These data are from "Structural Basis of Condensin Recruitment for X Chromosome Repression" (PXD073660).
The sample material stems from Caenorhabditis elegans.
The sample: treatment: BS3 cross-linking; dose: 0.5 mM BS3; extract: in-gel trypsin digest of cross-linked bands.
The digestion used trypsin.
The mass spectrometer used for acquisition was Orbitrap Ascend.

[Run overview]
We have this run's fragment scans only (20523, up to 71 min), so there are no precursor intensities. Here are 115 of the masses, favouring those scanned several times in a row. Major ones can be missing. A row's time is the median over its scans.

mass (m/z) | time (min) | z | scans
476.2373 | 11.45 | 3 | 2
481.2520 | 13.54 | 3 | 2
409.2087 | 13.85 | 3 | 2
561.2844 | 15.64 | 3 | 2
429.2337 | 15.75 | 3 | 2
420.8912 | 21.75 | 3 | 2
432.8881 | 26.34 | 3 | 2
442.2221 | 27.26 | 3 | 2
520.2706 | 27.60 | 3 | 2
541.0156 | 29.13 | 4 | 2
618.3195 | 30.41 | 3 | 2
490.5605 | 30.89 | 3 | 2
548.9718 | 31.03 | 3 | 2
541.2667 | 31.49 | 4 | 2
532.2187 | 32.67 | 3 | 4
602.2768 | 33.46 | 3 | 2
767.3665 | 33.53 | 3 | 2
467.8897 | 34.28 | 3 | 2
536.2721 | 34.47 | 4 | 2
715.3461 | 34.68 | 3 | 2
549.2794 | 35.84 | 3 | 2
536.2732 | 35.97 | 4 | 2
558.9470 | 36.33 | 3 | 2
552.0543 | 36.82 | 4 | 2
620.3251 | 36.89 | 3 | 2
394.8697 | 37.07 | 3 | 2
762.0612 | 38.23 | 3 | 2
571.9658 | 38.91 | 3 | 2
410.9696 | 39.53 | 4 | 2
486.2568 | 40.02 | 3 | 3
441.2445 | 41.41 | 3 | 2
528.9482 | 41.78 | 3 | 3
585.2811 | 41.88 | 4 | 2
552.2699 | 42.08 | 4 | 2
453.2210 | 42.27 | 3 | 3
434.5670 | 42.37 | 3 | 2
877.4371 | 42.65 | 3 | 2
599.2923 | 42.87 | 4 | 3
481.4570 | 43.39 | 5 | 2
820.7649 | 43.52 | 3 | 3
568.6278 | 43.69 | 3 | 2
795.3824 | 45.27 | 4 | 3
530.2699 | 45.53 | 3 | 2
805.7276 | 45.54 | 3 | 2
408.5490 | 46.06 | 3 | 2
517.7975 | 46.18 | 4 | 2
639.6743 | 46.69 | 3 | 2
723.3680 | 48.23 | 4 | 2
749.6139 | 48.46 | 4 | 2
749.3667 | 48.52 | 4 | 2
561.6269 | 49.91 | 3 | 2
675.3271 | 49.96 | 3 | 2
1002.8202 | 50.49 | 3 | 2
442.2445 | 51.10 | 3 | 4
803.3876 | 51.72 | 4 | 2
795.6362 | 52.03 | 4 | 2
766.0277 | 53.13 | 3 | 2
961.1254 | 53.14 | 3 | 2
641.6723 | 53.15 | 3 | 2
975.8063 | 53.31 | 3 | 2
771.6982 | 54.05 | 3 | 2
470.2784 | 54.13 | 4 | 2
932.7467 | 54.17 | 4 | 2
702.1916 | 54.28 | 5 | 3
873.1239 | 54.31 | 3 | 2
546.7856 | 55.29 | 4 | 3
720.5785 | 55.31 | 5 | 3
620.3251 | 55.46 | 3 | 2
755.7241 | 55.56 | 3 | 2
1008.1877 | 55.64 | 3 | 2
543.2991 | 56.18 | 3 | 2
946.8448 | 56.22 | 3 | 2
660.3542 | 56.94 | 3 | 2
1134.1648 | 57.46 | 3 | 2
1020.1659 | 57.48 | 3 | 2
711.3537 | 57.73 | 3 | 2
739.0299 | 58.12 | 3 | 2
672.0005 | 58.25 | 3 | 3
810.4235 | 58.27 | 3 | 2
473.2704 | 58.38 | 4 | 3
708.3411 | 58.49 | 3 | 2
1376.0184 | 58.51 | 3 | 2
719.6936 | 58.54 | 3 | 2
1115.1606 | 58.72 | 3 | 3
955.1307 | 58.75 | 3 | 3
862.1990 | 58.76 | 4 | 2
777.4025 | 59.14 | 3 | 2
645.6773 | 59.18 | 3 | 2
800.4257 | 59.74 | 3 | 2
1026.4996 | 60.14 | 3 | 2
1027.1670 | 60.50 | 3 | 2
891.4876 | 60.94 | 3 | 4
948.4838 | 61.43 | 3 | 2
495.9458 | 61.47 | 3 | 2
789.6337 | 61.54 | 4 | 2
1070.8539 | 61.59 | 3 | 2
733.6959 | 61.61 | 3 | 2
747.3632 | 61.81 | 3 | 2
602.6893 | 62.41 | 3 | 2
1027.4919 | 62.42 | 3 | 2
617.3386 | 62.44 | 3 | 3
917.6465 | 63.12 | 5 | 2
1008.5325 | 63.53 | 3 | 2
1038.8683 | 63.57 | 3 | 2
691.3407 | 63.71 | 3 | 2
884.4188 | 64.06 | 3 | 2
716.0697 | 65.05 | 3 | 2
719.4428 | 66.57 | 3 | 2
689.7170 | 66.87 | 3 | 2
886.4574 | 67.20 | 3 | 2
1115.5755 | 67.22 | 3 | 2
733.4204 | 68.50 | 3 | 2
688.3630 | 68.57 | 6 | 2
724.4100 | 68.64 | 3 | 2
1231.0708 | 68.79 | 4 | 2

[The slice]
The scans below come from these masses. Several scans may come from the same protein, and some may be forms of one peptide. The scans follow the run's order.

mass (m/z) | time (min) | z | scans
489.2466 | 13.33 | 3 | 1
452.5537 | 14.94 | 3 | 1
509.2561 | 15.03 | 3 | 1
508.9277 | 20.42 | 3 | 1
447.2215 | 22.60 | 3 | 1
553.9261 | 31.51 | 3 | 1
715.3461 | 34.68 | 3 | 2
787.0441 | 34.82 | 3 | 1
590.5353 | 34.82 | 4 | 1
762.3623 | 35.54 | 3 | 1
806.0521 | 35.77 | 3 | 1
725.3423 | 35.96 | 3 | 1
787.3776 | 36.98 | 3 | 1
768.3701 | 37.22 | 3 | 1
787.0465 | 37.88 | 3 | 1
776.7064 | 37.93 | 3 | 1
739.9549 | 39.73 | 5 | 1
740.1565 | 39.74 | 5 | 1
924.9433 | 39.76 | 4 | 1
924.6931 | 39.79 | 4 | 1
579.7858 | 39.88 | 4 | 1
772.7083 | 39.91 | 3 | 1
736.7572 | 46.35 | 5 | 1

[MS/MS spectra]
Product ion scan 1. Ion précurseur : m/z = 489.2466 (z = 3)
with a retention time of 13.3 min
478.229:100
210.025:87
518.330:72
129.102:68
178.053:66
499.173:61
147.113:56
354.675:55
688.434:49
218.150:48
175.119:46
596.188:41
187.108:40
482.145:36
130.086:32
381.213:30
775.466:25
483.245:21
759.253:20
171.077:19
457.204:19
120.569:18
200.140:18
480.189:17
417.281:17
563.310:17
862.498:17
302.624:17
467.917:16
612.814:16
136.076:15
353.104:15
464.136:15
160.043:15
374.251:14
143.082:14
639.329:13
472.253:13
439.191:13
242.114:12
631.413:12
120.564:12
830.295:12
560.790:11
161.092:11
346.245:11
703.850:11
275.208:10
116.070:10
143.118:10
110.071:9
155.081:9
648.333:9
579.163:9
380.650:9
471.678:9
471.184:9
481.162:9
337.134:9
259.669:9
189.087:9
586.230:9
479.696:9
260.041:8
Fragment annotation: 147.113 y1+ +K; 275.208 y2+ +K; 346.245 y3+ +A; 417.281 y4+ +A; 518.330 y5+ +T; 259.669 y5++; 631.413 y6+ +I; 688.434 y7+ +G; 775.466 y8+ +S; 862.498 y9+ +S; 612.814 y12++ +SQM[Oxidation]; 648.333 y13++ +A; 171.077 b2+ +ST[Dehydrated]; 242.114 b3+ +A; 457.204 b5+ +SQ; 129.102 y1-H2O+; 130.086 y1-NH3+; 560.790 y11-NH3++; 639.329 y13-H2O++; 439.191 b5-H2O+; 586.230 b6-H2O+; 143.082 a2+; 467.917 precursor-CH4SO+++; 483.245 precursor-H2O+++
Peptide call: ST[Dehydrated]ASQM[Oxidation]SSGITAAKK
Confidence: doubtful
Alternative assignments: STAS[Dehydrated]QM[Oxidation]SSGITAAKK (doubtful); S[Dehydrated]TASQM[Oxidation]SSGITAAKK (doubtful)
Positional isomers that this scan does not fully resolve.
From: Mitotic chromosome and X-chromosome-associated protein mix-1 (mix-1, Q09591)

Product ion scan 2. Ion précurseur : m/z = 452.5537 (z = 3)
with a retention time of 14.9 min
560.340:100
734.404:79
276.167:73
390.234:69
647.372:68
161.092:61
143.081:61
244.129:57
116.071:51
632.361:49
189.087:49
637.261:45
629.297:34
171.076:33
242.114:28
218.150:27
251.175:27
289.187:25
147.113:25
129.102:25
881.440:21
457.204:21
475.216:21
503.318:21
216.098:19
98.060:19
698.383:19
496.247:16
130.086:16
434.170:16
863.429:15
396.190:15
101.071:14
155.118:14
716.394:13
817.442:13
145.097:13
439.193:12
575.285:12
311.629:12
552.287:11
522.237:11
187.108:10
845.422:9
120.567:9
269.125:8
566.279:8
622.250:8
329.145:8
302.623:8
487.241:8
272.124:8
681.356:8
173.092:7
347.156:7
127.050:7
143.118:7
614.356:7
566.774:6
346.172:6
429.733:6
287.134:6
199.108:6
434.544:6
Fragment annotation: 147.113 y1+ +K; 218.150 y2+ +A; 289.187 y3+ +A; 145.097 y3++; 390.234 y4+ +T; 503.318 y5+ +I; 560.340 y6+ +G; 647.372 y7+ +S; 734.404 y8+ +S; 881.440 y9+ +M[Oxidation]; 189.087 b2+ +ST; 347.156 b4+ +AS; 475.216 b5+ +Q; 622.250 b6+ +M[Oxidation]; 129.102 y1-H2O+; 130.086 y1-NH3+; 187.108 y4-NH3++; 716.394 y8-H2O+; 817.442 y9-CH4SO+; 863.429 y9-H2O+; 496.247 y10-H2O++; 575.285 y12-H2O++; 171.076 b2-H2O+; 242.114 b3-H2O+; 329.145 b4-H2O+; 457.204 b5-H2O+; 161.092 a2+; 143.081 internal AA; 173.092 internal TA; 216.098 internal SQ; 244.129 internal TAA; 269.125 internal ASQ-H2O; 287.134 internal ASQ; 434.170 internal ASQM[Oxidation]; 101.071 immonium Q
Peptide call: STASQM[Oxidation]SSGITAAK
Confidence: confident
From: Mitotic chromosome and X-chromosome-associated protein mix-1 (mix-1, Q09591)

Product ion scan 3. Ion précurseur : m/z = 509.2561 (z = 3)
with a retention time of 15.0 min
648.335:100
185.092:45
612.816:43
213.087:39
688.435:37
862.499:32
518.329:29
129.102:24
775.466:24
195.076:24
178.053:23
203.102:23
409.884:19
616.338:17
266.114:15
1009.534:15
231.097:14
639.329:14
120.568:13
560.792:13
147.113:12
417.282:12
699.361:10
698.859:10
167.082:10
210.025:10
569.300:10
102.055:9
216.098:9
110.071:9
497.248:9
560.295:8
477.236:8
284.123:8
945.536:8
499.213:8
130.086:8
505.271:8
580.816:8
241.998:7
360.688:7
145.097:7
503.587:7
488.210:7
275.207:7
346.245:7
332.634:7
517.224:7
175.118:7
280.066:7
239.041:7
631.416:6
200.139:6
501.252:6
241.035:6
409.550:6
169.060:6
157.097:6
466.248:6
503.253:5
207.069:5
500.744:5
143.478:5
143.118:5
Fragment annotation: 147.113 y1+ +K; 275.207 y2+ +K; 346.245 y3+ +A; 417.282 y4+ +A; 518.329 y5+ +T; 631.416 y6+ +I; 688.435 y7+ +G; 775.466 y8+ +S; 862.499 y9+ +S; 1009.534 y10+ +M[Oxidation]; 505.271 y10++; 569.300 y11++ +Q; 612.816 y12++ +S; 648.335 y13++ +A; 698.859 y14++ +T; 231.097 b2+ +[Acetyl]-ST; 517.224 b5+ +ASQ; 129.102 y1-H2O+; 130.086 y1-NH3+; 945.536 y10-CH4SO+; 560.295 y11-H2O++; 560.792 y11-NH3++; 580.816 y12-CH4SO++; 616.338 y13-CH4SO++; 639.329 y13-H2O++; 213.087 b2-H2O+; 284.123 b3-H2O+; 499.213 b5-H2O+; 102.055 a1+; 203.102 a2+; 503.253 precursor-H2O+++; 200.139 internal AK; 216.098 internal SQ; 503.587 precursor-H2O+++ M+1; 699.361 y14++ M+1
Peptide call: [Acetyl]-STASQM[Oxidation]SSGITAAKK
Confidence: fairly confident
From: Mitotic chromosome and X-chromosome-associated protein mix-1 (mix-1, Q09591)

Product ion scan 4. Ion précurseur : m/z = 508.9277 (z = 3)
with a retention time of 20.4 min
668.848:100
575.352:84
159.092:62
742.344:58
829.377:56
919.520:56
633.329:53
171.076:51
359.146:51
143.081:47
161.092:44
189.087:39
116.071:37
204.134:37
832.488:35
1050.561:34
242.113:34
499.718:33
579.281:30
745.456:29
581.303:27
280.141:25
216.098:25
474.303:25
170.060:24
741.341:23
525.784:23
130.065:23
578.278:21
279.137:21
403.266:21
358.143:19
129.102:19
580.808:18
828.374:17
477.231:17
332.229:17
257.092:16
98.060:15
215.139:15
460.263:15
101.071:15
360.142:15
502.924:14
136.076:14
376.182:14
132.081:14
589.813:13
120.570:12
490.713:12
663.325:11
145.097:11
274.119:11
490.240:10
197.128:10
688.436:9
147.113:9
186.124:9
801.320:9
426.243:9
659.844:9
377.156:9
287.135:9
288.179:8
Fragment annotation: 147.113 y1+ +K; 332.229 y2+ +K[Carbamidomethyl]; 403.266 y3+ +A; 474.303 y4+ +A; 575.352 y5+ +T; 288.179 y5++; 688.436 y6+ +I; 745.456 y7+ +G; 832.488 y8+ +S; 919.520 y9+ +S; 460.263 y9++; 1050.561 y10+ +M; 525.784 y10++; 589.813 y11++ +Q; 633.329 y12++ +S; 668.848 y13++ +A; 189.087 b2+ +ST; 129.102 y1-H2O+; 580.808 y11-H2O++; 581.303 y11-NH3++; 659.844 y13-H2O++; 171.076 b2-H2O+; 242.113 b3-H2O+; 161.092 a2+; 502.924 precursor-H2O+++; 143.081 internal AA; 197.128 internal IT-H2O; 215.139 internal IT; 216.098 internal SQ; 287.135 internal ASQ; 101.071 immonium Q
Peptide call: STASQMSSGITAAK[Carbamidomethyl]K
Confidence: tentative
Alternative assignments: STASQMSSGITAAKK[Carbamidomethyl] (doubtful)
Positional isomers that this scan does not fully resolve.
From: Mitotic chromosome and X-chromosome-associated protein mix-1 (mix-1, Q09591), if the peptide is right

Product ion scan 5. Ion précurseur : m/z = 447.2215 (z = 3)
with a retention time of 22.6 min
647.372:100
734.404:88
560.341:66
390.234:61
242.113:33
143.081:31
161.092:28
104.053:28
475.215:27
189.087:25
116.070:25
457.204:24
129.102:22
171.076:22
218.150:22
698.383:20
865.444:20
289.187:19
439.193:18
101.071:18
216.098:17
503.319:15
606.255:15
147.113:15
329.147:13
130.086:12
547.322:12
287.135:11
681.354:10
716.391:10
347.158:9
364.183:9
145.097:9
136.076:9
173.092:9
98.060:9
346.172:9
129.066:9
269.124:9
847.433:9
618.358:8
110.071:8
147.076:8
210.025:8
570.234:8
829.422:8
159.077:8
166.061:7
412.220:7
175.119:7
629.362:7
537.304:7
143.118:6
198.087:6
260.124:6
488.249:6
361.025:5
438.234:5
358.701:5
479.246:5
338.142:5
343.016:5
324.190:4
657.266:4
Relative to scan 2, the neutral mass is about 16.00 Da lighter. Recurring here: scan 2's y2+, y3+, y3++, y4+, y5+, y6+, y7+ and y8+. Shifted by that mass: scan 2's b6+ to 606.255, y9+ to 865.444.
Fragment annotation: 147.113 y1+ +K; 218.150 y2+ +A; 289.187 y3+ +A; 145.097 y3++; 390.234 y4+ +T; 503.319 y5+ +I; 560.341 y6+ +G; 647.372 y7+ +S; 324.190 y7++; 734.404 y8+ +S; 865.444 y9+ +M; 189.087 b2+ +ST; 260.124 b3+ +A; 347.158 b4+ +S; 475.215 b5+ +Q; 606.255 b6+ +M; 129.102 y1-H2O+; 130.086 y1-NH3+; 629.362 y7-H2O+; 716.391 y8-H2O+; 358.701 y8-H2O++; 847.433 y9-H2O+; 488.249 y10-H2O++; 171.076 b2-H2O+; 242.113 b3-H2O+; 329.147 b4-H2O+; 457.204 b5-H2O+; 161.092 a2+; 143.081 internal AA; 159.077 internal AS; 173.092 internal TA; 198.087 internal SQ-H2O; 216.098 internal SQ; 269.124 internal ASQ-H2O; 287.135 internal ASQ; 101.071 immonium Q; 104.053 immonium M
Peptide call: STASQMSSGITAAK
Confidence: confident
From: Mitotic chromosome and X-chromosome-associated protein mix-1 (mix-1, Q09591)

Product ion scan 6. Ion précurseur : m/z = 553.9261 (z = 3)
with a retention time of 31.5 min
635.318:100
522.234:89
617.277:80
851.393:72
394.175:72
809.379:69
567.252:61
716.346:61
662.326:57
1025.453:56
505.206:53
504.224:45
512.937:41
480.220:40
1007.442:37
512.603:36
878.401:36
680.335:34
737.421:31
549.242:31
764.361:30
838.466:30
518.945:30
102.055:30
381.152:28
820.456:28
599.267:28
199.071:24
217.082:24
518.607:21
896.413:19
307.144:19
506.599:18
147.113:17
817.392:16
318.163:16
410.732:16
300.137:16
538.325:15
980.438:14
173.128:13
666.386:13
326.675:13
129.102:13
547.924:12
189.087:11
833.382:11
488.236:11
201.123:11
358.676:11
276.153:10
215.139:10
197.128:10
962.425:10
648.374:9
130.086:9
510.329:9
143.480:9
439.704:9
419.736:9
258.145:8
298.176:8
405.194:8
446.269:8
Fragment annotation: 147.113 y1+ +K; 307.144 y2+ +C[Carbamidomethyl]; 394.175 y3+ +S; 522.234 y4+ +Q; 635.318 y5+ +I; 318.163 y5++; 764.361 y6+ +E; 851.393 y7+ +S; 980.438 y8+ +E; 381.152 b3+ +GEH[Carbamidomethyl]; 480.220 b4+ +V; 567.252 b5+ +S; 680.335 b6+ +I; 809.379 b7+ +E; 405.194 b7++; 896.413 b8+ +S; 1025.453 b9+ +E; 129.102 y1-H2O+; 130.086 y1-NH3+; 504.224 y4-H2O+; 505.206 y4-NH3+; 833.382 y7-H2O+; 962.425 y8-H2O+; 549.242 b5-H2O+; 662.326 b6-H2O+; 878.401 b8-H2O+; 439.704 b8-H2O++; 1007.442 b9-H2O+; 547.924 precursor-H2O+++; 173.128 internal SI-CO; 189.087 internal ES-CO; 199.071 internal ES-H2O; 201.123 internal SI; 217.082 internal ES; 102.055 immonium E
Peptide call: GEH[Carbamidomethyl]VSIESEIQSC[Carbamidomethyl]K
Confidence: tentative
Alternative assignments: GE[Carbamidomethyl]HVSIESEIQSC[Carbamidomethyl]K (doubtful); [Carbamidomethyl]-GEHVSIESEIQSC[Carbamidomethyl]K (doubtful)
Positional isomers that this scan does not fully resolve.
From: Mitotic chromosome and X-chromosome-associated protein mix-1 (mix-1, Q09591), if the peptide is right

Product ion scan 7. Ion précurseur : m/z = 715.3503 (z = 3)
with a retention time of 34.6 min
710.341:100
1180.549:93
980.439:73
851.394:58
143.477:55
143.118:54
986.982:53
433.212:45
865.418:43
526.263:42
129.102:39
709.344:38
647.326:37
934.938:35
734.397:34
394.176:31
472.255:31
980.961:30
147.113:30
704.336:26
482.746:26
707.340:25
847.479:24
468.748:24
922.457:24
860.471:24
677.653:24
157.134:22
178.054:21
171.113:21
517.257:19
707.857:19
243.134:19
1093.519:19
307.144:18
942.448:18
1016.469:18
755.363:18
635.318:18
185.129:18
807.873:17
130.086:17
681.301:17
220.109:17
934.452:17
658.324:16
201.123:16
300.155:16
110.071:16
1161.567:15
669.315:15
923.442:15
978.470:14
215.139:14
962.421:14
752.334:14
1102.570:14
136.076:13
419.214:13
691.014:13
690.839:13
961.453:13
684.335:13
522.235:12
Fragment annotation: 147.113 y1+ +K; 307.144 y2+ +C[Carbamidomethyl]; 394.176 y3+ +S; 522.235 y4+ +Q; 635.318 y5+ +I; 851.394 y7+ +SE; 980.439 y8+ +E; 1093.519 y9+ +I; 1180.549 y10+ +S; 923.442 y16++; 677.653 y18+++ +AN; 185.129 b2+ +IA; 865.418 b8+; 433.212 b8++; 482.746 b9++ +V; 526.263 b10++ +S; 647.326 b12++ +IE; 690.839 b13++ +S; 755.363 b14++ +E; 129.102 y1-H2O+; 130.086 y1-NH3+; 962.421 y8-H2O+; 710.341 b7-H2O+; 517.257 b10-H2O++; 157.134 a2+; 709.344 precursor-H2O+++; 201.123 internal SI; 215.139 internal IE-CO; 243.134 internal IE; 110.071 immonium H
Peptide call: IANDKGEHVSIESEIQSC[Carbamidomethyl]K
Confidence: confident
From: Mitotic chromosome and X-chromosome-associated protein mix-1 (mix-1, Q09591)

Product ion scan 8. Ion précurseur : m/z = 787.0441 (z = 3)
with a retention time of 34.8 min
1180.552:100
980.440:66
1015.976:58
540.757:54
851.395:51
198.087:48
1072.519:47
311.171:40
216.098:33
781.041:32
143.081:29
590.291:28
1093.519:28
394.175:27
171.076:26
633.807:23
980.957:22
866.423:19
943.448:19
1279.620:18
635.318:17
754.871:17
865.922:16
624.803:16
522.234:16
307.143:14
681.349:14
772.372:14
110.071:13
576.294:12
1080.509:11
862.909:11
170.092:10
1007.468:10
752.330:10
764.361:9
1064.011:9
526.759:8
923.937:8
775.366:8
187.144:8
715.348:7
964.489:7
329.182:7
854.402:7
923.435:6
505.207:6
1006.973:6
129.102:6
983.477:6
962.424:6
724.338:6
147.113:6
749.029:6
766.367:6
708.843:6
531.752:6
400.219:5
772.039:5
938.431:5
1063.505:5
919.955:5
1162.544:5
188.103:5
Relative to scan 7, the neutral mass is about 215.08 Da heavier. The peaks in common include scan 7's y3+, y4+, y5+, y7+, y8+, y9+, y10+ and y16++. Moved by the same mass, divided by the ion's charge: scan 7's b2+ to 400.219 (b4+ here), b8+ to 1080.509 (b10+ here), b8++ to 540.757 (b10++ here), b9++ to 590.291 (b11++ here), b10++ to 633.807 (b12++ here).
Fragment annotation: 147.113 y1+ +K; 307.143 y2+ +C[Carbamidomethyl]; 394.175 y3+ +S; 522.234 y4+ +Q; 635.318 y5+ +I; 764.361 y6+ +E; 851.395 y7+ +S; 980.440 y8+ +E; 1093.519 y9+ +I; 1180.552 y10+ +S; 1279.620 y11+ +V; 708.843 y12++ +H; 865.922 y15++ +KGE; 923.435 y16++ +D; 1015.976 y18++ +AN; 1072.519 y19++ +I; 715.348 y19+++; 749.029 y20+++ +T; 216.098 b2+ +[Carbamidomethyl]-GT; 329.182 b3+ +I; 400.219 b4+ +A; 943.448 b9+; 1080.509 b10+ +H; 540.757 b10++; 590.291 b11++ +V; 633.807 b12++ +S; 754.871 b14++ +IE; 862.909 b16++ +SE; 983.477 b18++ +IQ; 129.102 y1-H2O+; 505.207 y4-NH3+; 962.424 y8-H2O+; 1006.973 y18-H2O++; 1007.468 y18-NH3++; 1063.505 y19-H2O++; 1064.011 y19-NH3++; 198.087 b2-H2O+; 311.171 b3-H2O+; 531.752 b10-H2O++; 1162.544 b11-NH3+; 624.803 b12-H2O++; 681.349 b13-H2O++; 854.402 b16-NH3++; 188.103 a2+; 781.041 precursor-H2O+++; 110.071 immonium H; 866.423 y15++ M+1; 923.937 y16++ M+1
Peptide call: [Carbamidomethyl]-GTIANDKGEHVSIESEIQSC[Carbamidomethyl]K
Confidence: leaning
From: Mitotic chromosome and X-chromosome-associated protein mix-1 (mix-1, Q09591), if the peptide is right

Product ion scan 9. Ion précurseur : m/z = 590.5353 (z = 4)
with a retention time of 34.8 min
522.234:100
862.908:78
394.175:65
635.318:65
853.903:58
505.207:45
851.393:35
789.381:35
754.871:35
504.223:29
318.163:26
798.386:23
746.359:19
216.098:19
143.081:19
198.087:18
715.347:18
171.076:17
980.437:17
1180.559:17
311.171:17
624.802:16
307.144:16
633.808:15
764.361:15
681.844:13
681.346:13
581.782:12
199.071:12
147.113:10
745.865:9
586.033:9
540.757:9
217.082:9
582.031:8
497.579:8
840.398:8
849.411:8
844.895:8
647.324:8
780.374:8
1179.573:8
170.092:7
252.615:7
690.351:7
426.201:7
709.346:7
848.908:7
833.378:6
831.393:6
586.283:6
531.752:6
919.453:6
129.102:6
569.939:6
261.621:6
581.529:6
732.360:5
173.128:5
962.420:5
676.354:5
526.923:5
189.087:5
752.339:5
Compared with scan 7, the neutral mass is about 215.08 Da heavier. Shared peaks include that scan's y1+, y2+, y3+, y4+, y5+, y7+, y8+ and y10+. Shifted by that mass, divided by the ion's charge: that scan's b8++ to 540.757 (b10++ here), b10++ to 633.808 (b12++ here), b12++ to 754.871 (b14++ here), b13++ to 798.386 (b15++ here), b14++ to 862.908 (b16++ here).
Fragment annotation: 147.113 y1+ +K; 307.144 y2+ +C[Carbamidomethyl]; 394.175 y3+ +S; 522.234 y4+ +Q; 261.621 y4++; 635.318 y5+ +I; 318.163 y5++; 764.361 y6+ +E; 851.393 y7+ +S; 426.201 y7++; 980.437 y8+ +E; 1180.559 y10+ +SI; 715.347 y19+++; 216.098 b2+ +[Carbamidomethyl]-GT; 540.757 b10++; 1179.573 b11+ +V; 633.808 b12++ +S; 690.351 b13++ +I; 754.871 b14++ +E; 798.386 b15++ +S; 862.908 b16++ +E; 919.453 b17++ +I; 129.102 y1-H2O+; 504.223 y4-H2O+; 505.207 y4-NH3+; 252.615 y4-H2O++; 833.378 y7-H2O+; 962.420 y8-H2O+; 198.087 b2-H2O+; 311.171 b3-H2O+; 531.752 b10-H2O++; 581.782 b11-NH3++; 624.802 b12-H2O++; 681.346 b13-H2O++; 745.865 b14-H2O++; 789.381 b15-H2O++; 853.903 b16-H2O++; 586.033 precursor-H2O++++; 586.283 precursor-NH3++++; 189.087 internal ES-CO; 199.071 internal ES-H2O; 217.082 internal ES; 681.844 b13-H2O++ M+1
Peptide call: [Carbamidomethyl]-GTIANDKGEHVSIESEIQSC[Carbamidomethyl]K
Confidence: leaning
From: Mitotic chromosome and X-chromosome-associated protein mix-1 (mix-1, Q09591), if the peptide is right

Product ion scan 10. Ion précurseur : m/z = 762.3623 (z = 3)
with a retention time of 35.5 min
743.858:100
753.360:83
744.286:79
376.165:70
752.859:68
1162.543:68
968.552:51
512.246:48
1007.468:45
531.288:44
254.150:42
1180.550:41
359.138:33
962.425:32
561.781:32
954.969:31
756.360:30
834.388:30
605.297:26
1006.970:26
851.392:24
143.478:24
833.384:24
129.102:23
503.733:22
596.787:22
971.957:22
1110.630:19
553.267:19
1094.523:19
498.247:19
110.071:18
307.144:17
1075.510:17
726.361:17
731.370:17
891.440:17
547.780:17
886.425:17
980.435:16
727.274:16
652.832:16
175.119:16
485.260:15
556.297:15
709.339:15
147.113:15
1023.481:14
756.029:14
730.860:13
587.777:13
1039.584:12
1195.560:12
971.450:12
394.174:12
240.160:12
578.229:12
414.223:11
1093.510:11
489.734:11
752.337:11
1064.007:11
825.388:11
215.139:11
Fragment annotation: none made
Peptide call: no peptide assigned

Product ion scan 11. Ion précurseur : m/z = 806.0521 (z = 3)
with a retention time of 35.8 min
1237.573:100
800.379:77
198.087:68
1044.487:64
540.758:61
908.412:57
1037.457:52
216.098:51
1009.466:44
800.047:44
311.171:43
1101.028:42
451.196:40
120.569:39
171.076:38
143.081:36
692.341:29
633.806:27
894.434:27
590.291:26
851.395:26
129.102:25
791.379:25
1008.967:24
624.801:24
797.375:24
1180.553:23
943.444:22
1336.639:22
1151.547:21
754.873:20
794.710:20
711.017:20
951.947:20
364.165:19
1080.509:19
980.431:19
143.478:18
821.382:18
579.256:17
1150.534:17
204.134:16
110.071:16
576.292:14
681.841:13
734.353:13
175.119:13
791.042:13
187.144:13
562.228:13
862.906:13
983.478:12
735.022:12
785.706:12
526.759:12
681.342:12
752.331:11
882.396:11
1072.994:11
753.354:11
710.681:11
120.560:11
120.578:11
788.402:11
Fragment annotation: 851.395 y7+; 980.431 y8+ +E; 1180.553 y10+ +SI; 1072.994 y18++; 129.102 y1-H2O+; 797.375 b7-NH3+; 800.047 precursor-H2O+++; 800.379 precursor-NH3+++; 110.071 immonium H
Peptide call: GTIANDK[Glutaryl]GEHVSIESEIQSC[Carbamidomethyl]K
Confidence: tentative
From: Mitotic chromosome and X-chromosome-associated protein mix-1 (mix-1, Q09591), if the peptide is right

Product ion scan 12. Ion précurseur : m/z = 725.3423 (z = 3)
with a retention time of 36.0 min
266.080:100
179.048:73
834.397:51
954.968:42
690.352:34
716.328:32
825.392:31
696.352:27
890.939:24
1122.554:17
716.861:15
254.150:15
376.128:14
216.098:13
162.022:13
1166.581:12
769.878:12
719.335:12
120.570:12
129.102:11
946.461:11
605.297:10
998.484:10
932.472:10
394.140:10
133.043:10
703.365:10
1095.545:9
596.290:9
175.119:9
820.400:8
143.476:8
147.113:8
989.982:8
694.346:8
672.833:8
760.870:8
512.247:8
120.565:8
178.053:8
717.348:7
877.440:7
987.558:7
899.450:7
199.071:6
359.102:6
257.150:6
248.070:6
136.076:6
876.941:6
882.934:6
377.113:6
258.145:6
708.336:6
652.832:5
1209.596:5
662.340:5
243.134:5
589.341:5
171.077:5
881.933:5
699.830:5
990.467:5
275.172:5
Fragment annotation: 179.048 y1+ +C[Carbamidomethyl]; 266.080 y2+ +S; 394.140 y3+ +Q; 512.247 b10++; 1122.554 b11+ +V; 1209.596 b12+ +S; 605.297 b12++; 769.878 b15++ +IES; 834.397 b16++ +E; 890.939 b17++ +I; 954.968 b18++ +Q; 998.484 b19++ +S; 248.070 y2-H2O+; 376.128 y3-H2O+; 377.113 y3-NH3+; 254.150 b3-H2O+; 596.290 b12-H2O++; 652.832 b13-H2O++; 717.348 b14-H2O++; 760.870 b15-H2O++; 825.392 b16-H2O++; 881.933 b17-H2O++; 946.461 b18-NH3++; 719.335 precursor-H2O+++; 216.098 internal QS; 243.134 internal IE; 133.043 immonium C(cam)
Peptide call: GTIANDKGEHVSIESEIQSC[Carbamidomethyl]
Confidence: fairly confident
From: Mitotic chromosome and X-chromosome-associated protein mix-1 (mix-1, Q09591)

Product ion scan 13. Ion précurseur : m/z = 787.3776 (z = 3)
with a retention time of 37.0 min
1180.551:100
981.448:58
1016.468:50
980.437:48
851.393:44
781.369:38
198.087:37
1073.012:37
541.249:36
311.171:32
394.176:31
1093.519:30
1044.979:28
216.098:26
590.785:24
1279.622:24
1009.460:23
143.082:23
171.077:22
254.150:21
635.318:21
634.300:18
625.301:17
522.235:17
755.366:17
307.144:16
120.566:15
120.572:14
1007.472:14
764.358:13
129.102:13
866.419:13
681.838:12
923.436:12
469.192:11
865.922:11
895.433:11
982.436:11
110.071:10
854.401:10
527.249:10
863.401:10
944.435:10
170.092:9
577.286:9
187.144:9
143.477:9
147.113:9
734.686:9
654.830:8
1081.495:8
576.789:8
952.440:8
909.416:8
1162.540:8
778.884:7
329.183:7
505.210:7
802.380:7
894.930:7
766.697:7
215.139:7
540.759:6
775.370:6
Fragment annotation: 147.113 y1+ +K; 307.144 y2+ +C[Carbamidomethyl]; 394.176 y3+ +S; 522.235 y4+ +Q; 635.318 y5+ +I; 764.358 y6+ +E; 851.393 y7+ +S; 980.437 y8+ +E; 1093.519 y9+ +I; 1279.622 y11+ +VS; 894.930 y15++; 952.440 y16++ +D; 1009.460 y17++ +N; 1044.979 y18++ +A; 734.686 y19+++ +I; 944.435 b9+; 1081.495 b10+ +H; 541.249 b10++; 1180.551 b11+ +V; 590.785 b11++; 634.300 b12++ +S; 755.366 b14++ +IE; 863.401 b16++ +SE; 129.102 y1-H2O+; 505.210 y4-NH3+; 254.150 b3-H2O+; 1162.540 b11-H2O+; 625.301 b12-H2O++; 681.838 b13-H2O++; 854.401 b16-H2O++; 781.369 precursor-H2O+++; 187.144 internal TI-CO; 198.087 internal QS-H2O; 215.139 internal TI; 216.098 internal QS; 311.171 internal IQS-H2O; 329.183 internal IQS; 110.071 immonium H; 895.433 y15++ M+1; 981.448 y8+ M+1
Peptide call: GTIANDK[Carboxymethyl]GEHVSIESEIQSC[Carbamidomethyl]K
Confidence: doubtful
From: Mitotic chromosome and X-chromosome-associated protein mix-1 (mix-1, Q09591), if the peptide is right

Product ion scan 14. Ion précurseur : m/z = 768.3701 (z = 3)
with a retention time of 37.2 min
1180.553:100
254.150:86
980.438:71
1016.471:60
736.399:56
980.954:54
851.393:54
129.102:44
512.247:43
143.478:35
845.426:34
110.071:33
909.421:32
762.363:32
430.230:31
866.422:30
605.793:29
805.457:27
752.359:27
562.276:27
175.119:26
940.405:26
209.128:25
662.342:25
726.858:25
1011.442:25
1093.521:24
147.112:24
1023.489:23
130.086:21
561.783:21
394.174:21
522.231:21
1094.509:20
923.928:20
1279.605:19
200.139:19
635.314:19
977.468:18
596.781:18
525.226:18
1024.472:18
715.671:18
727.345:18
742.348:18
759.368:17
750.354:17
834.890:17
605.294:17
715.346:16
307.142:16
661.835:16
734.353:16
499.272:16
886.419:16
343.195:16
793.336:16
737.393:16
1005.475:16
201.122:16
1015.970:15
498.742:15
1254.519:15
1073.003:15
Fragment annotation: none made
Peptide call: none found

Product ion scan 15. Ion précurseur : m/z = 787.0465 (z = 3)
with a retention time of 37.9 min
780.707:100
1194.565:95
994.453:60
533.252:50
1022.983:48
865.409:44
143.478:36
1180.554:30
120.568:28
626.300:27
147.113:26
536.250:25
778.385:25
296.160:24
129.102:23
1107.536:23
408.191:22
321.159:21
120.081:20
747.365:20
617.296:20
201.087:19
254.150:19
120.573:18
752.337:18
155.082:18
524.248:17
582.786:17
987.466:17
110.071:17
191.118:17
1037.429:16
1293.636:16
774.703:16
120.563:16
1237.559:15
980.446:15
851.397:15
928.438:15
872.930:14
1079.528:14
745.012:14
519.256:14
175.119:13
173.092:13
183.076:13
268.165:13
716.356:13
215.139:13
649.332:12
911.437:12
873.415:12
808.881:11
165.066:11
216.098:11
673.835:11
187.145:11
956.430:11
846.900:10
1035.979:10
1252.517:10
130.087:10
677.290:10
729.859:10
Fragment annotation: 147.113 y1+ +K; 851.397 y7+; 980.446 y8+ +E; 1180.554 y10+ +SI; 129.102 y1-H2O+; 130.087 y1-NH3+; 617.296 y5-H2O+; 1035.979 y18-NH3++; 254.150 b3-H2O+; 110.071 immonium H
Peptide call: GTIANDKGEH[Carbamidomethyl]VSIESEIQSC[Carbamidomethyl]K
Confidence: doubtful
Alternative assignments: GTIANDK[Carbamidomethyl]GEHVSIESEIQSC[Carbamidomethyl]K (doubtful); GTIANDKGE[Carbamidomethyl]HVSIESEIQSC[Carbamidomethyl]K (doubtful)
Positional isomers that this scan does not fully resolve.
From: Mitotic chromosome and X-chromosome-associated protein mix-1 (mix-1, Q09591), if the peptide is right

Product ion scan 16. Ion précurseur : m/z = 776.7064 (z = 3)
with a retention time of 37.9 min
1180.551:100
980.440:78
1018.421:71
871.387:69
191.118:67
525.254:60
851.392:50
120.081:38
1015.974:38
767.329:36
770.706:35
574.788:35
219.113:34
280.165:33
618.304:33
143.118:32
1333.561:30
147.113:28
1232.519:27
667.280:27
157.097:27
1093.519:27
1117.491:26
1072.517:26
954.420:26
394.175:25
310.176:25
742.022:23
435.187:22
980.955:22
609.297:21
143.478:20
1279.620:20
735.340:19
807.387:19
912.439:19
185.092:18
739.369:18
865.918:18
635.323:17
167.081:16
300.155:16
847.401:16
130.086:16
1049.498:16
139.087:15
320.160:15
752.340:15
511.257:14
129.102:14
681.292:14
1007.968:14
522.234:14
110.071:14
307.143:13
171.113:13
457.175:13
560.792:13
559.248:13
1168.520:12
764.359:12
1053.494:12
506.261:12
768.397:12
Compared with scan 7, this peptide measures about 184.07 Da heavier. Recurring here: that scan's y2+, y3+, y4+, y5+, y7+, y8+, y9+ and y10+. Moved by the same mass, divided by the ion's charge: that scan's b8+ to 1049.498 (b10+ here), b8++ to 525.254 (b10++ here), b9++ to 574.788 (b11++ here), b10++ to 618.304 (b12++ here), b12++ to 739.369 (b14++ here).
Fragment annotation: 147.113 y1+ +K; 307.143 y2+ +C[Carbamidomethyl]; 394.175 y3+ +S; 522.234 y4+ +Q; 635.323 y5+ +I; 764.359 y6+ +E; 851.392 y7+ +S; 980.440 y8+ +E; 1093.519 y9+ +I; 1180.551 y10+ +S; 1279.620 y11+ +V; 865.918 y15++; 1015.974 y18++ +AND; 1072.517 y19++ +I; 185.092 b2+ +[Delta:H(2)C(2)]-GT; 912.439 b9+; 1049.498 b10+ +H; 525.254 b10++; 574.788 b11++ +V; 618.304 b12++ +S; 739.369 b14++ +IE; 847.401 b16++ +SE; 129.102 y1-H2O+; 130.086 y1-NH3+; 167.081 b2-H2O+; 280.165 b3-H2O+; 609.297 b12-H2O++; 157.097 a2+; 770.706 precursor-H2O+++; 110.071 immonium H
Peptide call: [Delta:H(2)C(2)]-GTIANDKGEHVSIESEIQSC[Carbamidomethyl]K
Confidence: tentative
From: Mitotic chromosome and X-chromosome-associated protein mix-1 (mix-1, Q09591), if the peptide is right

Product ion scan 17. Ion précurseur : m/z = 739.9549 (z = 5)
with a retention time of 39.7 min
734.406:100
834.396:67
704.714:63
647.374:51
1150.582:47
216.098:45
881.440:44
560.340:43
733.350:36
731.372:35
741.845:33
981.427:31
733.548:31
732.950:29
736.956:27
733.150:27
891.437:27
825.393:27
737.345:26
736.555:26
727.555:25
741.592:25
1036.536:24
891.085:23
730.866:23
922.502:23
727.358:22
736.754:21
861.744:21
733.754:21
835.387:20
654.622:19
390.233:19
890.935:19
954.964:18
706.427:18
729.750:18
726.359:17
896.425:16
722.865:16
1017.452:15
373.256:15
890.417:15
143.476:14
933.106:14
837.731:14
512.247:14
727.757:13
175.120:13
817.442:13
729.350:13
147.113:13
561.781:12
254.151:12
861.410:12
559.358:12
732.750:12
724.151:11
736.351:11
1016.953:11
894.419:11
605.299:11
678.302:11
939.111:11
Fragment annotation: 147.113 y1+ +K; 390.233 y4+ +TAA; 560.340 y6+ +GI; 647.374 y7+ +S; 734.406 y8+ +S; 881.440 y9+ +M[Oxidation]; 894.419 y17++; 512.247 b10++; 561.781 b11++ +V; 605.299 b12++ +S; 726.359 b14++ +IE; 834.396 b16++ +SE; 890.935 b17++ +I; 954.964 b18++ +Q; 896.425 b25+++; 939.111 b26+++ +Q; 817.442 y9-CH4SO+; 254.151 b3-H2O+; 825.393 b16-H2O++; 736.351 precursor-H2O^5; 736.555 precursor-NH3^5; 736.754 precursor-NH3^5 M+1; 736.956 precursor-NH3^5 M+2; 891.437 b17++ M+1
Peptide call: GTIANDKGEHVSIESEIQSC[Carbamidomethyl]K[Carbamidomethyl]STASQM[Oxidation]SSGITAAK
Confidence: doubtful
From: Mitotic chromosome and X-chromosome-associated protein mix-1 (mix-1, Q09591), if the peptide is right

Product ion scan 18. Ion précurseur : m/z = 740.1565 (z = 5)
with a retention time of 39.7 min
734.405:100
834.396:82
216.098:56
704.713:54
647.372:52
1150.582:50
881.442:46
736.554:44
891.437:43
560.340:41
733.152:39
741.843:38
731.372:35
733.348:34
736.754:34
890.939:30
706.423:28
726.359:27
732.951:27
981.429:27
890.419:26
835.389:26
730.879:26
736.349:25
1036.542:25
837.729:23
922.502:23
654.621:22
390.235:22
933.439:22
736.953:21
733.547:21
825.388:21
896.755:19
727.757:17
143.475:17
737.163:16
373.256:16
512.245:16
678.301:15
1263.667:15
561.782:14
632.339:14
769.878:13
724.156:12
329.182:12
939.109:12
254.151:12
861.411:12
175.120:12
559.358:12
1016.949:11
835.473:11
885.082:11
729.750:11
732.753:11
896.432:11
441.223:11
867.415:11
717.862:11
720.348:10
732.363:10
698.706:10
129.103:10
Fragment annotation: 390.235 y4+; 560.340 y6+ +GI; 647.372 y7+ +S; 734.405 y8+ +S; 881.442 y9+ +M[Oxidation]; 441.223 y9++; 512.245 b10++; 561.782 b11++ +V; 726.359 b14++ +SIE; 769.878 b15++ +S; 834.396 b16++ +E; 890.939 b17++ +I; 896.755 b25+++; 129.103 y1-H2O+; 254.151 b3-H2O+; 825.388 b16-H2O++; 736.554 precursor-H2O^5; 736.754 precursor-NH3^5; 329.182 internal IQS; 736.953 precursor-NH3^5 M+1; 891.437 b17++ M+1
Peptide call: GTIANDKGEHVSIESEIQSC[Carbamidomethyl]K[Carboxymethyl]STASQM[Oxidation]SSGITAAK
Confidence: doubtful
From: Mitotic chromosome and X-chromosome-associated protein mix-1 (mix-1, Q09591), if the peptide is right

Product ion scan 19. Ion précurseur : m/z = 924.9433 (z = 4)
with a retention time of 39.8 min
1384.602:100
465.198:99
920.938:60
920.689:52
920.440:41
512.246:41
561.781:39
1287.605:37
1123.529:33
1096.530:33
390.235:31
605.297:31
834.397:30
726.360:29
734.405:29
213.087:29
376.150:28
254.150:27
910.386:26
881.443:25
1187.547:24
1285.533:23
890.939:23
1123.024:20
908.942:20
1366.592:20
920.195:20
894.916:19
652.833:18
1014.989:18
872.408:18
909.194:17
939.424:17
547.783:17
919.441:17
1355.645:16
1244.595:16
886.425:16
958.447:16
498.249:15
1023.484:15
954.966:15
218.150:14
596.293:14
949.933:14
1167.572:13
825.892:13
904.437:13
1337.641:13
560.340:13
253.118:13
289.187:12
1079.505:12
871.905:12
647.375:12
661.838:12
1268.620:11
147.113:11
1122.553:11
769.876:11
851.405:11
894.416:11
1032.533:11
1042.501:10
Compared with scan 2, the neutral mass is about 2341.10 Da heavier. Shared peaks include scan 2's y1+, y2+, y3+, y4+, y6+, y7+, y8+ and y9+.
Fragment annotation: 147.113 y1+ +K; 218.150 y2+ +A; 289.187 y3+ +A; 390.235 y4+ +T; 560.340 y6+ +GI; 647.375 y7+ +S; 734.405 y8+ +S; 881.443 y9+ +M[Oxidation]; 1096.530 y11+ +SQ; 1167.572 y12+ +A; 1268.620 y13+ +T; 1355.645 y14+ +S; 894.916 y17++ +SC[Carbamidomethyl]K[Carboxymethyl]; 1123.529 y21++; 1244.595 y23++ +IE; 1337.641 y25++ +VS; 1042.501 y29+++; 886.425 b9+; 1023.484 b10+ +H; 512.246 b10++; 1122.553 b11+ +V; 561.781 b11++; 605.297 b12++ +S; 661.838 b13++ +I; 726.360 b14++ +E; 769.876 b15++ +S; 834.397 b16++ +E; 890.939 b17++ +I; 954.966 b18++ +Q; 1032.533 y11-CH4SO+; 1079.505 y11-NH3+; 949.933 y18-H2O++; 254.150 b3-H2O+; 596.293 b12-H2O++; 652.833 b13-H2O++; 825.892 b16-NH3++; 908.942 precursor-CH4SO++++; 920.440 precursor-H2O++++; 920.689 precursor-NH3++++; 909.194 precursor-CH4SO++++ M+1; 920.938 precursor-NH3++++ M+1
Peptide call: GTIANDKGEHVSIESEIQSC[Carbamidomethyl]K[Carboxymethyl]STASQM[Oxidation]SSGITAAK
Confidence: leaning
From: Mitotic chromosome and X-chromosome-associated protein mix-1 (mix-1, Q09591), if the peptide is right

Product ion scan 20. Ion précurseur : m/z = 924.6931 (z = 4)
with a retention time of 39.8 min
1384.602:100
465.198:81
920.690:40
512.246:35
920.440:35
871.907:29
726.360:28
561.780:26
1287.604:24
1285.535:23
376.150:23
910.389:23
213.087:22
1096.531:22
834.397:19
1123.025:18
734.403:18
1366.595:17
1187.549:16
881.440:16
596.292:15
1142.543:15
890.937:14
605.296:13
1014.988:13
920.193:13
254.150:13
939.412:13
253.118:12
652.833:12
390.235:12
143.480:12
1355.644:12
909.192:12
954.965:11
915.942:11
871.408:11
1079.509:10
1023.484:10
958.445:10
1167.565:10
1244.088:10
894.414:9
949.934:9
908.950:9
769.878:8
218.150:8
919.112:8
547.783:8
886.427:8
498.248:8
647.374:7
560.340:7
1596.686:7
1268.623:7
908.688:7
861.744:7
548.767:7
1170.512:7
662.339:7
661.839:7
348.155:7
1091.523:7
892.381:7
Compared with scan 2, this peptide measures about 2340.10 Da heavier. Shared peaks include scan 2's y2+, y4+, y6+, y7+, y8+ and y9+.
Fragment annotation: 218.150 y2+ +AK; 390.235 y4+ +TA; 560.340 y6+ +GI; 647.374 y7+ +S; 734.403 y8+ +S; 881.440 y9+ +M[Oxidation]; 1096.531 y11+ +SQ; 548.767 y11++; 1167.565 y12+ +A; 1268.623 y13+ +T; 1355.644 y14+ +S; 894.414 y17++ +SC[Carbamidomethyl]K[Carbamidomethyl]; 958.445 y18++ +Q; 1014.988 y19++ +I; 1079.509 y20++ +E; 1123.025 y21++ +S; 1187.549 y22++ +E; 1244.088 y23++ +I; 1287.604 y24++ +S; 886.427 b9+; 1023.484 b10+ +H; 512.246 b10++; 561.780 b11++ +V; 605.296 b12++ +S; 661.839 b13++ +I; 726.360 b14++ +E; 769.878 b15++ +S; 834.397 b16++ +E; 890.937 b17++ +I; 954.965 b18++ +Q; 949.934 y18-NH3++; 254.150 b3-H2O+; 596.292 b12-H2O++; 652.833 b13-H2O++; 908.688 precursor-CH4SO++++; 920.193 precursor-H2O++++; 920.440 precursor-NH3++++; 662.339 b13++ M+1; 920.690 precursor-NH3++++ M+1
Peptide call: GTIANDKGEHVSIESEIQSC[Carbamidomethyl]K[Carbamidomethyl]STASQM[Oxidation]SSGITAAK
Confidence: leaning
From: Mitotic chromosome and X-chromosome-associated protein mix-1 (mix-1, Q09591), if the peptide is right

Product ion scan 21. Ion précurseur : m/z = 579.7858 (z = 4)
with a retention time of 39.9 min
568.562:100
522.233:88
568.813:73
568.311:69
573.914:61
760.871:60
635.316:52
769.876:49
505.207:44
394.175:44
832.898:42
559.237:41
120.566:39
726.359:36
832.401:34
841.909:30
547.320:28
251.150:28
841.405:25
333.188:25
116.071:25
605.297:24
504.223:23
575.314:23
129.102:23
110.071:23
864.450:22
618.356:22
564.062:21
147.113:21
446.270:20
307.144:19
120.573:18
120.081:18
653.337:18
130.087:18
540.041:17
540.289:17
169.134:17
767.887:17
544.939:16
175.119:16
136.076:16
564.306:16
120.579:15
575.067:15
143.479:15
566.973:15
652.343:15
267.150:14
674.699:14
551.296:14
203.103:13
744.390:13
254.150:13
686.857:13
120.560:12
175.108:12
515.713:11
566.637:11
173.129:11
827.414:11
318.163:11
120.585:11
Fragment annotation: 147.113 y1+ +K; 307.144 y2+ +C[Carbamidomethyl]; 394.175 y3+ +S; 522.233 y4+ +Q; 635.316 y5+ +I; 318.163 y5++; 605.297 b12++; 726.359 b14++ +IE; 769.876 b15++ +S; 841.405 b16++ +E[Methyl]; 129.102 y1-H2O+; 130.087 y1-NH3+; 504.223 y4-H2O+; 505.207 y4-NH3+; 254.150 b3-H2O+; 760.871 b15-H2O++; 832.401 b16-H2O++; 832.898 b16-NH3++; 110.071 immonium H; 841.909 b16++ M+1
Peptide call: GTIANDKGEHVSIESE[Methyl]IQSC[Carbamidomethyl]K
Confidence: tentative
From: Mitotic chromosome and X-chromosome-associated protein mix-1 (mix-1, Q09591), if the peptide is right

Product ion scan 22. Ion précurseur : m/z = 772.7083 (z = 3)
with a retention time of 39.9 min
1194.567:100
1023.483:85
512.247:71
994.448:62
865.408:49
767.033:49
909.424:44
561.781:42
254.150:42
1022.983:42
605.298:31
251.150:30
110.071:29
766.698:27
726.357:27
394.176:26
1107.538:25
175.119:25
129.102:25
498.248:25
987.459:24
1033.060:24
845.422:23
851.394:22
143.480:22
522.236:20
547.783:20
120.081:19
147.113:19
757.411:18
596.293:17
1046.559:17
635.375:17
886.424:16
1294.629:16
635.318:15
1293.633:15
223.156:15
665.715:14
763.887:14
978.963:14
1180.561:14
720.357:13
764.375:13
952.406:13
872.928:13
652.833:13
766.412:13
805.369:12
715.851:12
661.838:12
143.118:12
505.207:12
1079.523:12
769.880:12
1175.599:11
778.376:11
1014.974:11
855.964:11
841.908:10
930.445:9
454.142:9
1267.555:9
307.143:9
Relative to scan 12, the neutral mass is about 142.10 Da heavier. Shared peaks include scan 12's b10++, b12++ and b15++.
Fragment annotation: 147.113 y1+ +K; 307.143 y2+ +C[Carbamidomethyl]; 394.176 y3+ +S; 522.236 y4+ +Q; 635.318 y5+ +I; 778.376 y6+ +E[Methyl]; 865.408 y7+ +S; 994.448 y8+ +E; 1107.538 y9+ +I; 1194.567 y10+ +S; 1293.633 y11+ +V; 715.851 y12++ +H; 872.928 y15++ +KGE; 930.445 y16++ +D; 987.459 y17++ +N; 1022.983 y18++ +A; 1079.523 y19++ +I; 886.424 b9+; 1023.483 b10+ +H; 512.247 b10++; 561.781 b11++ +V; 605.298 b12++ +S; 661.838 b13++ +I; 726.357 b14++ +E; 769.880 b15++ +S; 129.102 y1-H2O+; 505.207 y4-NH3+; 978.963 y17-NH3++; 254.150 b3-H2O+; 596.293 b12-H2O++; 652.833 b13-H2O++; 766.698 precursor-H2O+++; 767.033 precursor-NH3+++; 110.071 immonium H; 1294.629 y11+ M+1
Peptide call: GTIANDKGEHVSIESE[Methyl]IQSC[Carbamidomethyl]K
Confidence: fairly confident
From: Mitotic chromosome and X-chromosome-associated protein mix-1 (mix-1, Q09591)

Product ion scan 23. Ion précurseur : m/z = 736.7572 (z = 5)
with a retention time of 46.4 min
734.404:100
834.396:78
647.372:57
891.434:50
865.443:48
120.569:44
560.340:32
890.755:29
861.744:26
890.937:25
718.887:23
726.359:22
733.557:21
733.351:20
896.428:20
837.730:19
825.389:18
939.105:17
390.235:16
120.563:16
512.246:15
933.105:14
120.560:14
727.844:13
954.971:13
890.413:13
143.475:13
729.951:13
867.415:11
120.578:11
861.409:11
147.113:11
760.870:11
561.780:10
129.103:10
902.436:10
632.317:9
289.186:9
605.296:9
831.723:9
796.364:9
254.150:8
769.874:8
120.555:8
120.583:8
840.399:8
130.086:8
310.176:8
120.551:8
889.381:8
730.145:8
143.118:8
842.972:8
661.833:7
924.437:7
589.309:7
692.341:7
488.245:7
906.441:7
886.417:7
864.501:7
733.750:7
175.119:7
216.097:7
Fragment annotation: none made
Peptide call: no peptide assigned

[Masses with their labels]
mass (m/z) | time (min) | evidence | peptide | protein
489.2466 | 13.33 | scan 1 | ST[Dehydrated]ASQM[Oxidation]SSGITAAKK (site uncertain) | mix-1
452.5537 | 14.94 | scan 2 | STASQM[Oxidation]SSGITAAK | mix-1
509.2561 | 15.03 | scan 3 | [Acetyl]-STASQM[Oxidation]SSGITAAKK | mix-1
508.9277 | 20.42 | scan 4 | STASQMSSGITAAK[Carbamidomethyl]K (only a guess) | mix-1, if the peptide is right
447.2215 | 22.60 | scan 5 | STASQMSSGITAAK | mix-1
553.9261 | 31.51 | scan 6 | GEH[Carbamidomethyl]VSIESEIQSC[Carbamidomethyl]K (only a guess) | mix-1, if the peptide is right
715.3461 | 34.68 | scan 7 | IANDKGEHVSIESEIQSC[Carbamidomethyl]K | mix-1
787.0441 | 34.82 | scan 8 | [Carbamidomethyl]-GTIANDKGEHVSIESEIQSC[Carbamidomethyl]K (uncertain) | mix-1, if the peptide is right
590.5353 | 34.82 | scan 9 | [Carbamidomethyl]-GTIANDKGEHVSIESEIQSC[Carbamidomethyl]K (uncertain) | mix-1, if the peptide is right
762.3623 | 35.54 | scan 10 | not assigned | -
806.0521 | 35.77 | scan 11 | GTIANDK[Glutaryl]GEHVSIESEIQSC[Carbamidomethyl]K (only a guess) | mix-1, if the peptide is right
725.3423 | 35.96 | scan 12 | GTIANDKGEHVSIESEIQSC[Carbamidomethyl] | mix-1
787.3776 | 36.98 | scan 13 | GTIANDK[Carboxymethyl]GEHVSIESEIQSC[Carbamidomethyl]K (only a guess) | mix-1, if the peptide is right
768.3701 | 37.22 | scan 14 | not assigned | -
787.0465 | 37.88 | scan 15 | GTIANDKGEH[Carbamidomethyl]VSIESEIQSC[Carbamidomethyl]K (only a guess) | mix-1, if the peptide is right
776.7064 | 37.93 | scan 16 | [Delta:H(2)C(2)]-GTIANDKGEHVSIESEIQSC[Carbamidomethyl]K (uncertain) | mix-1, if the peptide is right
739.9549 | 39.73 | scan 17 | GTIANDKGEHVSIESEIQSC[Carbamidomethyl]K[Carbamidomethyl]STASQM[Oxidation]SSGITAAK (only a guess) | mix-1, if the peptide is right
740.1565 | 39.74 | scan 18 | GTIANDKGEHVSIESEIQSC[Carbamidomethyl]K[Carboxymethyl]STASQM[Oxidation]SSGITAAK (only a guess) | mix-1, if the peptide is right
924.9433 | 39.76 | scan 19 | GTIANDKGEHVSIESEIQSC[Carbamidomethyl]K[Carboxymethyl]STASQM[Oxidation]SSGITAAK (uncertain) | mix-1, if the peptide is right
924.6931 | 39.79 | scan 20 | GTIANDKGEHVSIESEIQSC[Carbamidomethyl]K[Carbamidomethyl]STASQM[Oxidation]SSGITAAK (uncertain) | mix-1, if the peptide is right
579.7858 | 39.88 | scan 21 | GTIANDKGEHVSIESE[Methyl]IQSC[Carbamidomethyl]K (only a guess) | mix-1, if the peptide is right
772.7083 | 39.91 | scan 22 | GTIANDKGEHVSIESE[Methyl]IQSC[Carbamidomethyl]K | mix-1
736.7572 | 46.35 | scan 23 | not assigned | -

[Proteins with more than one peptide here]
- Scans 1, 2, 3, 5, 7, 12 and 22: 5 peptides of Mitotic chromosome and X-chromosome-associated protein mix-1 (mix-1, Q09591). These scans cover residues 385-420 of its 1244 residues. Scans 4, 6, 8, 9, 11, 13, 15, 16, 17, 18, 19, 20 and 21 may belong here too.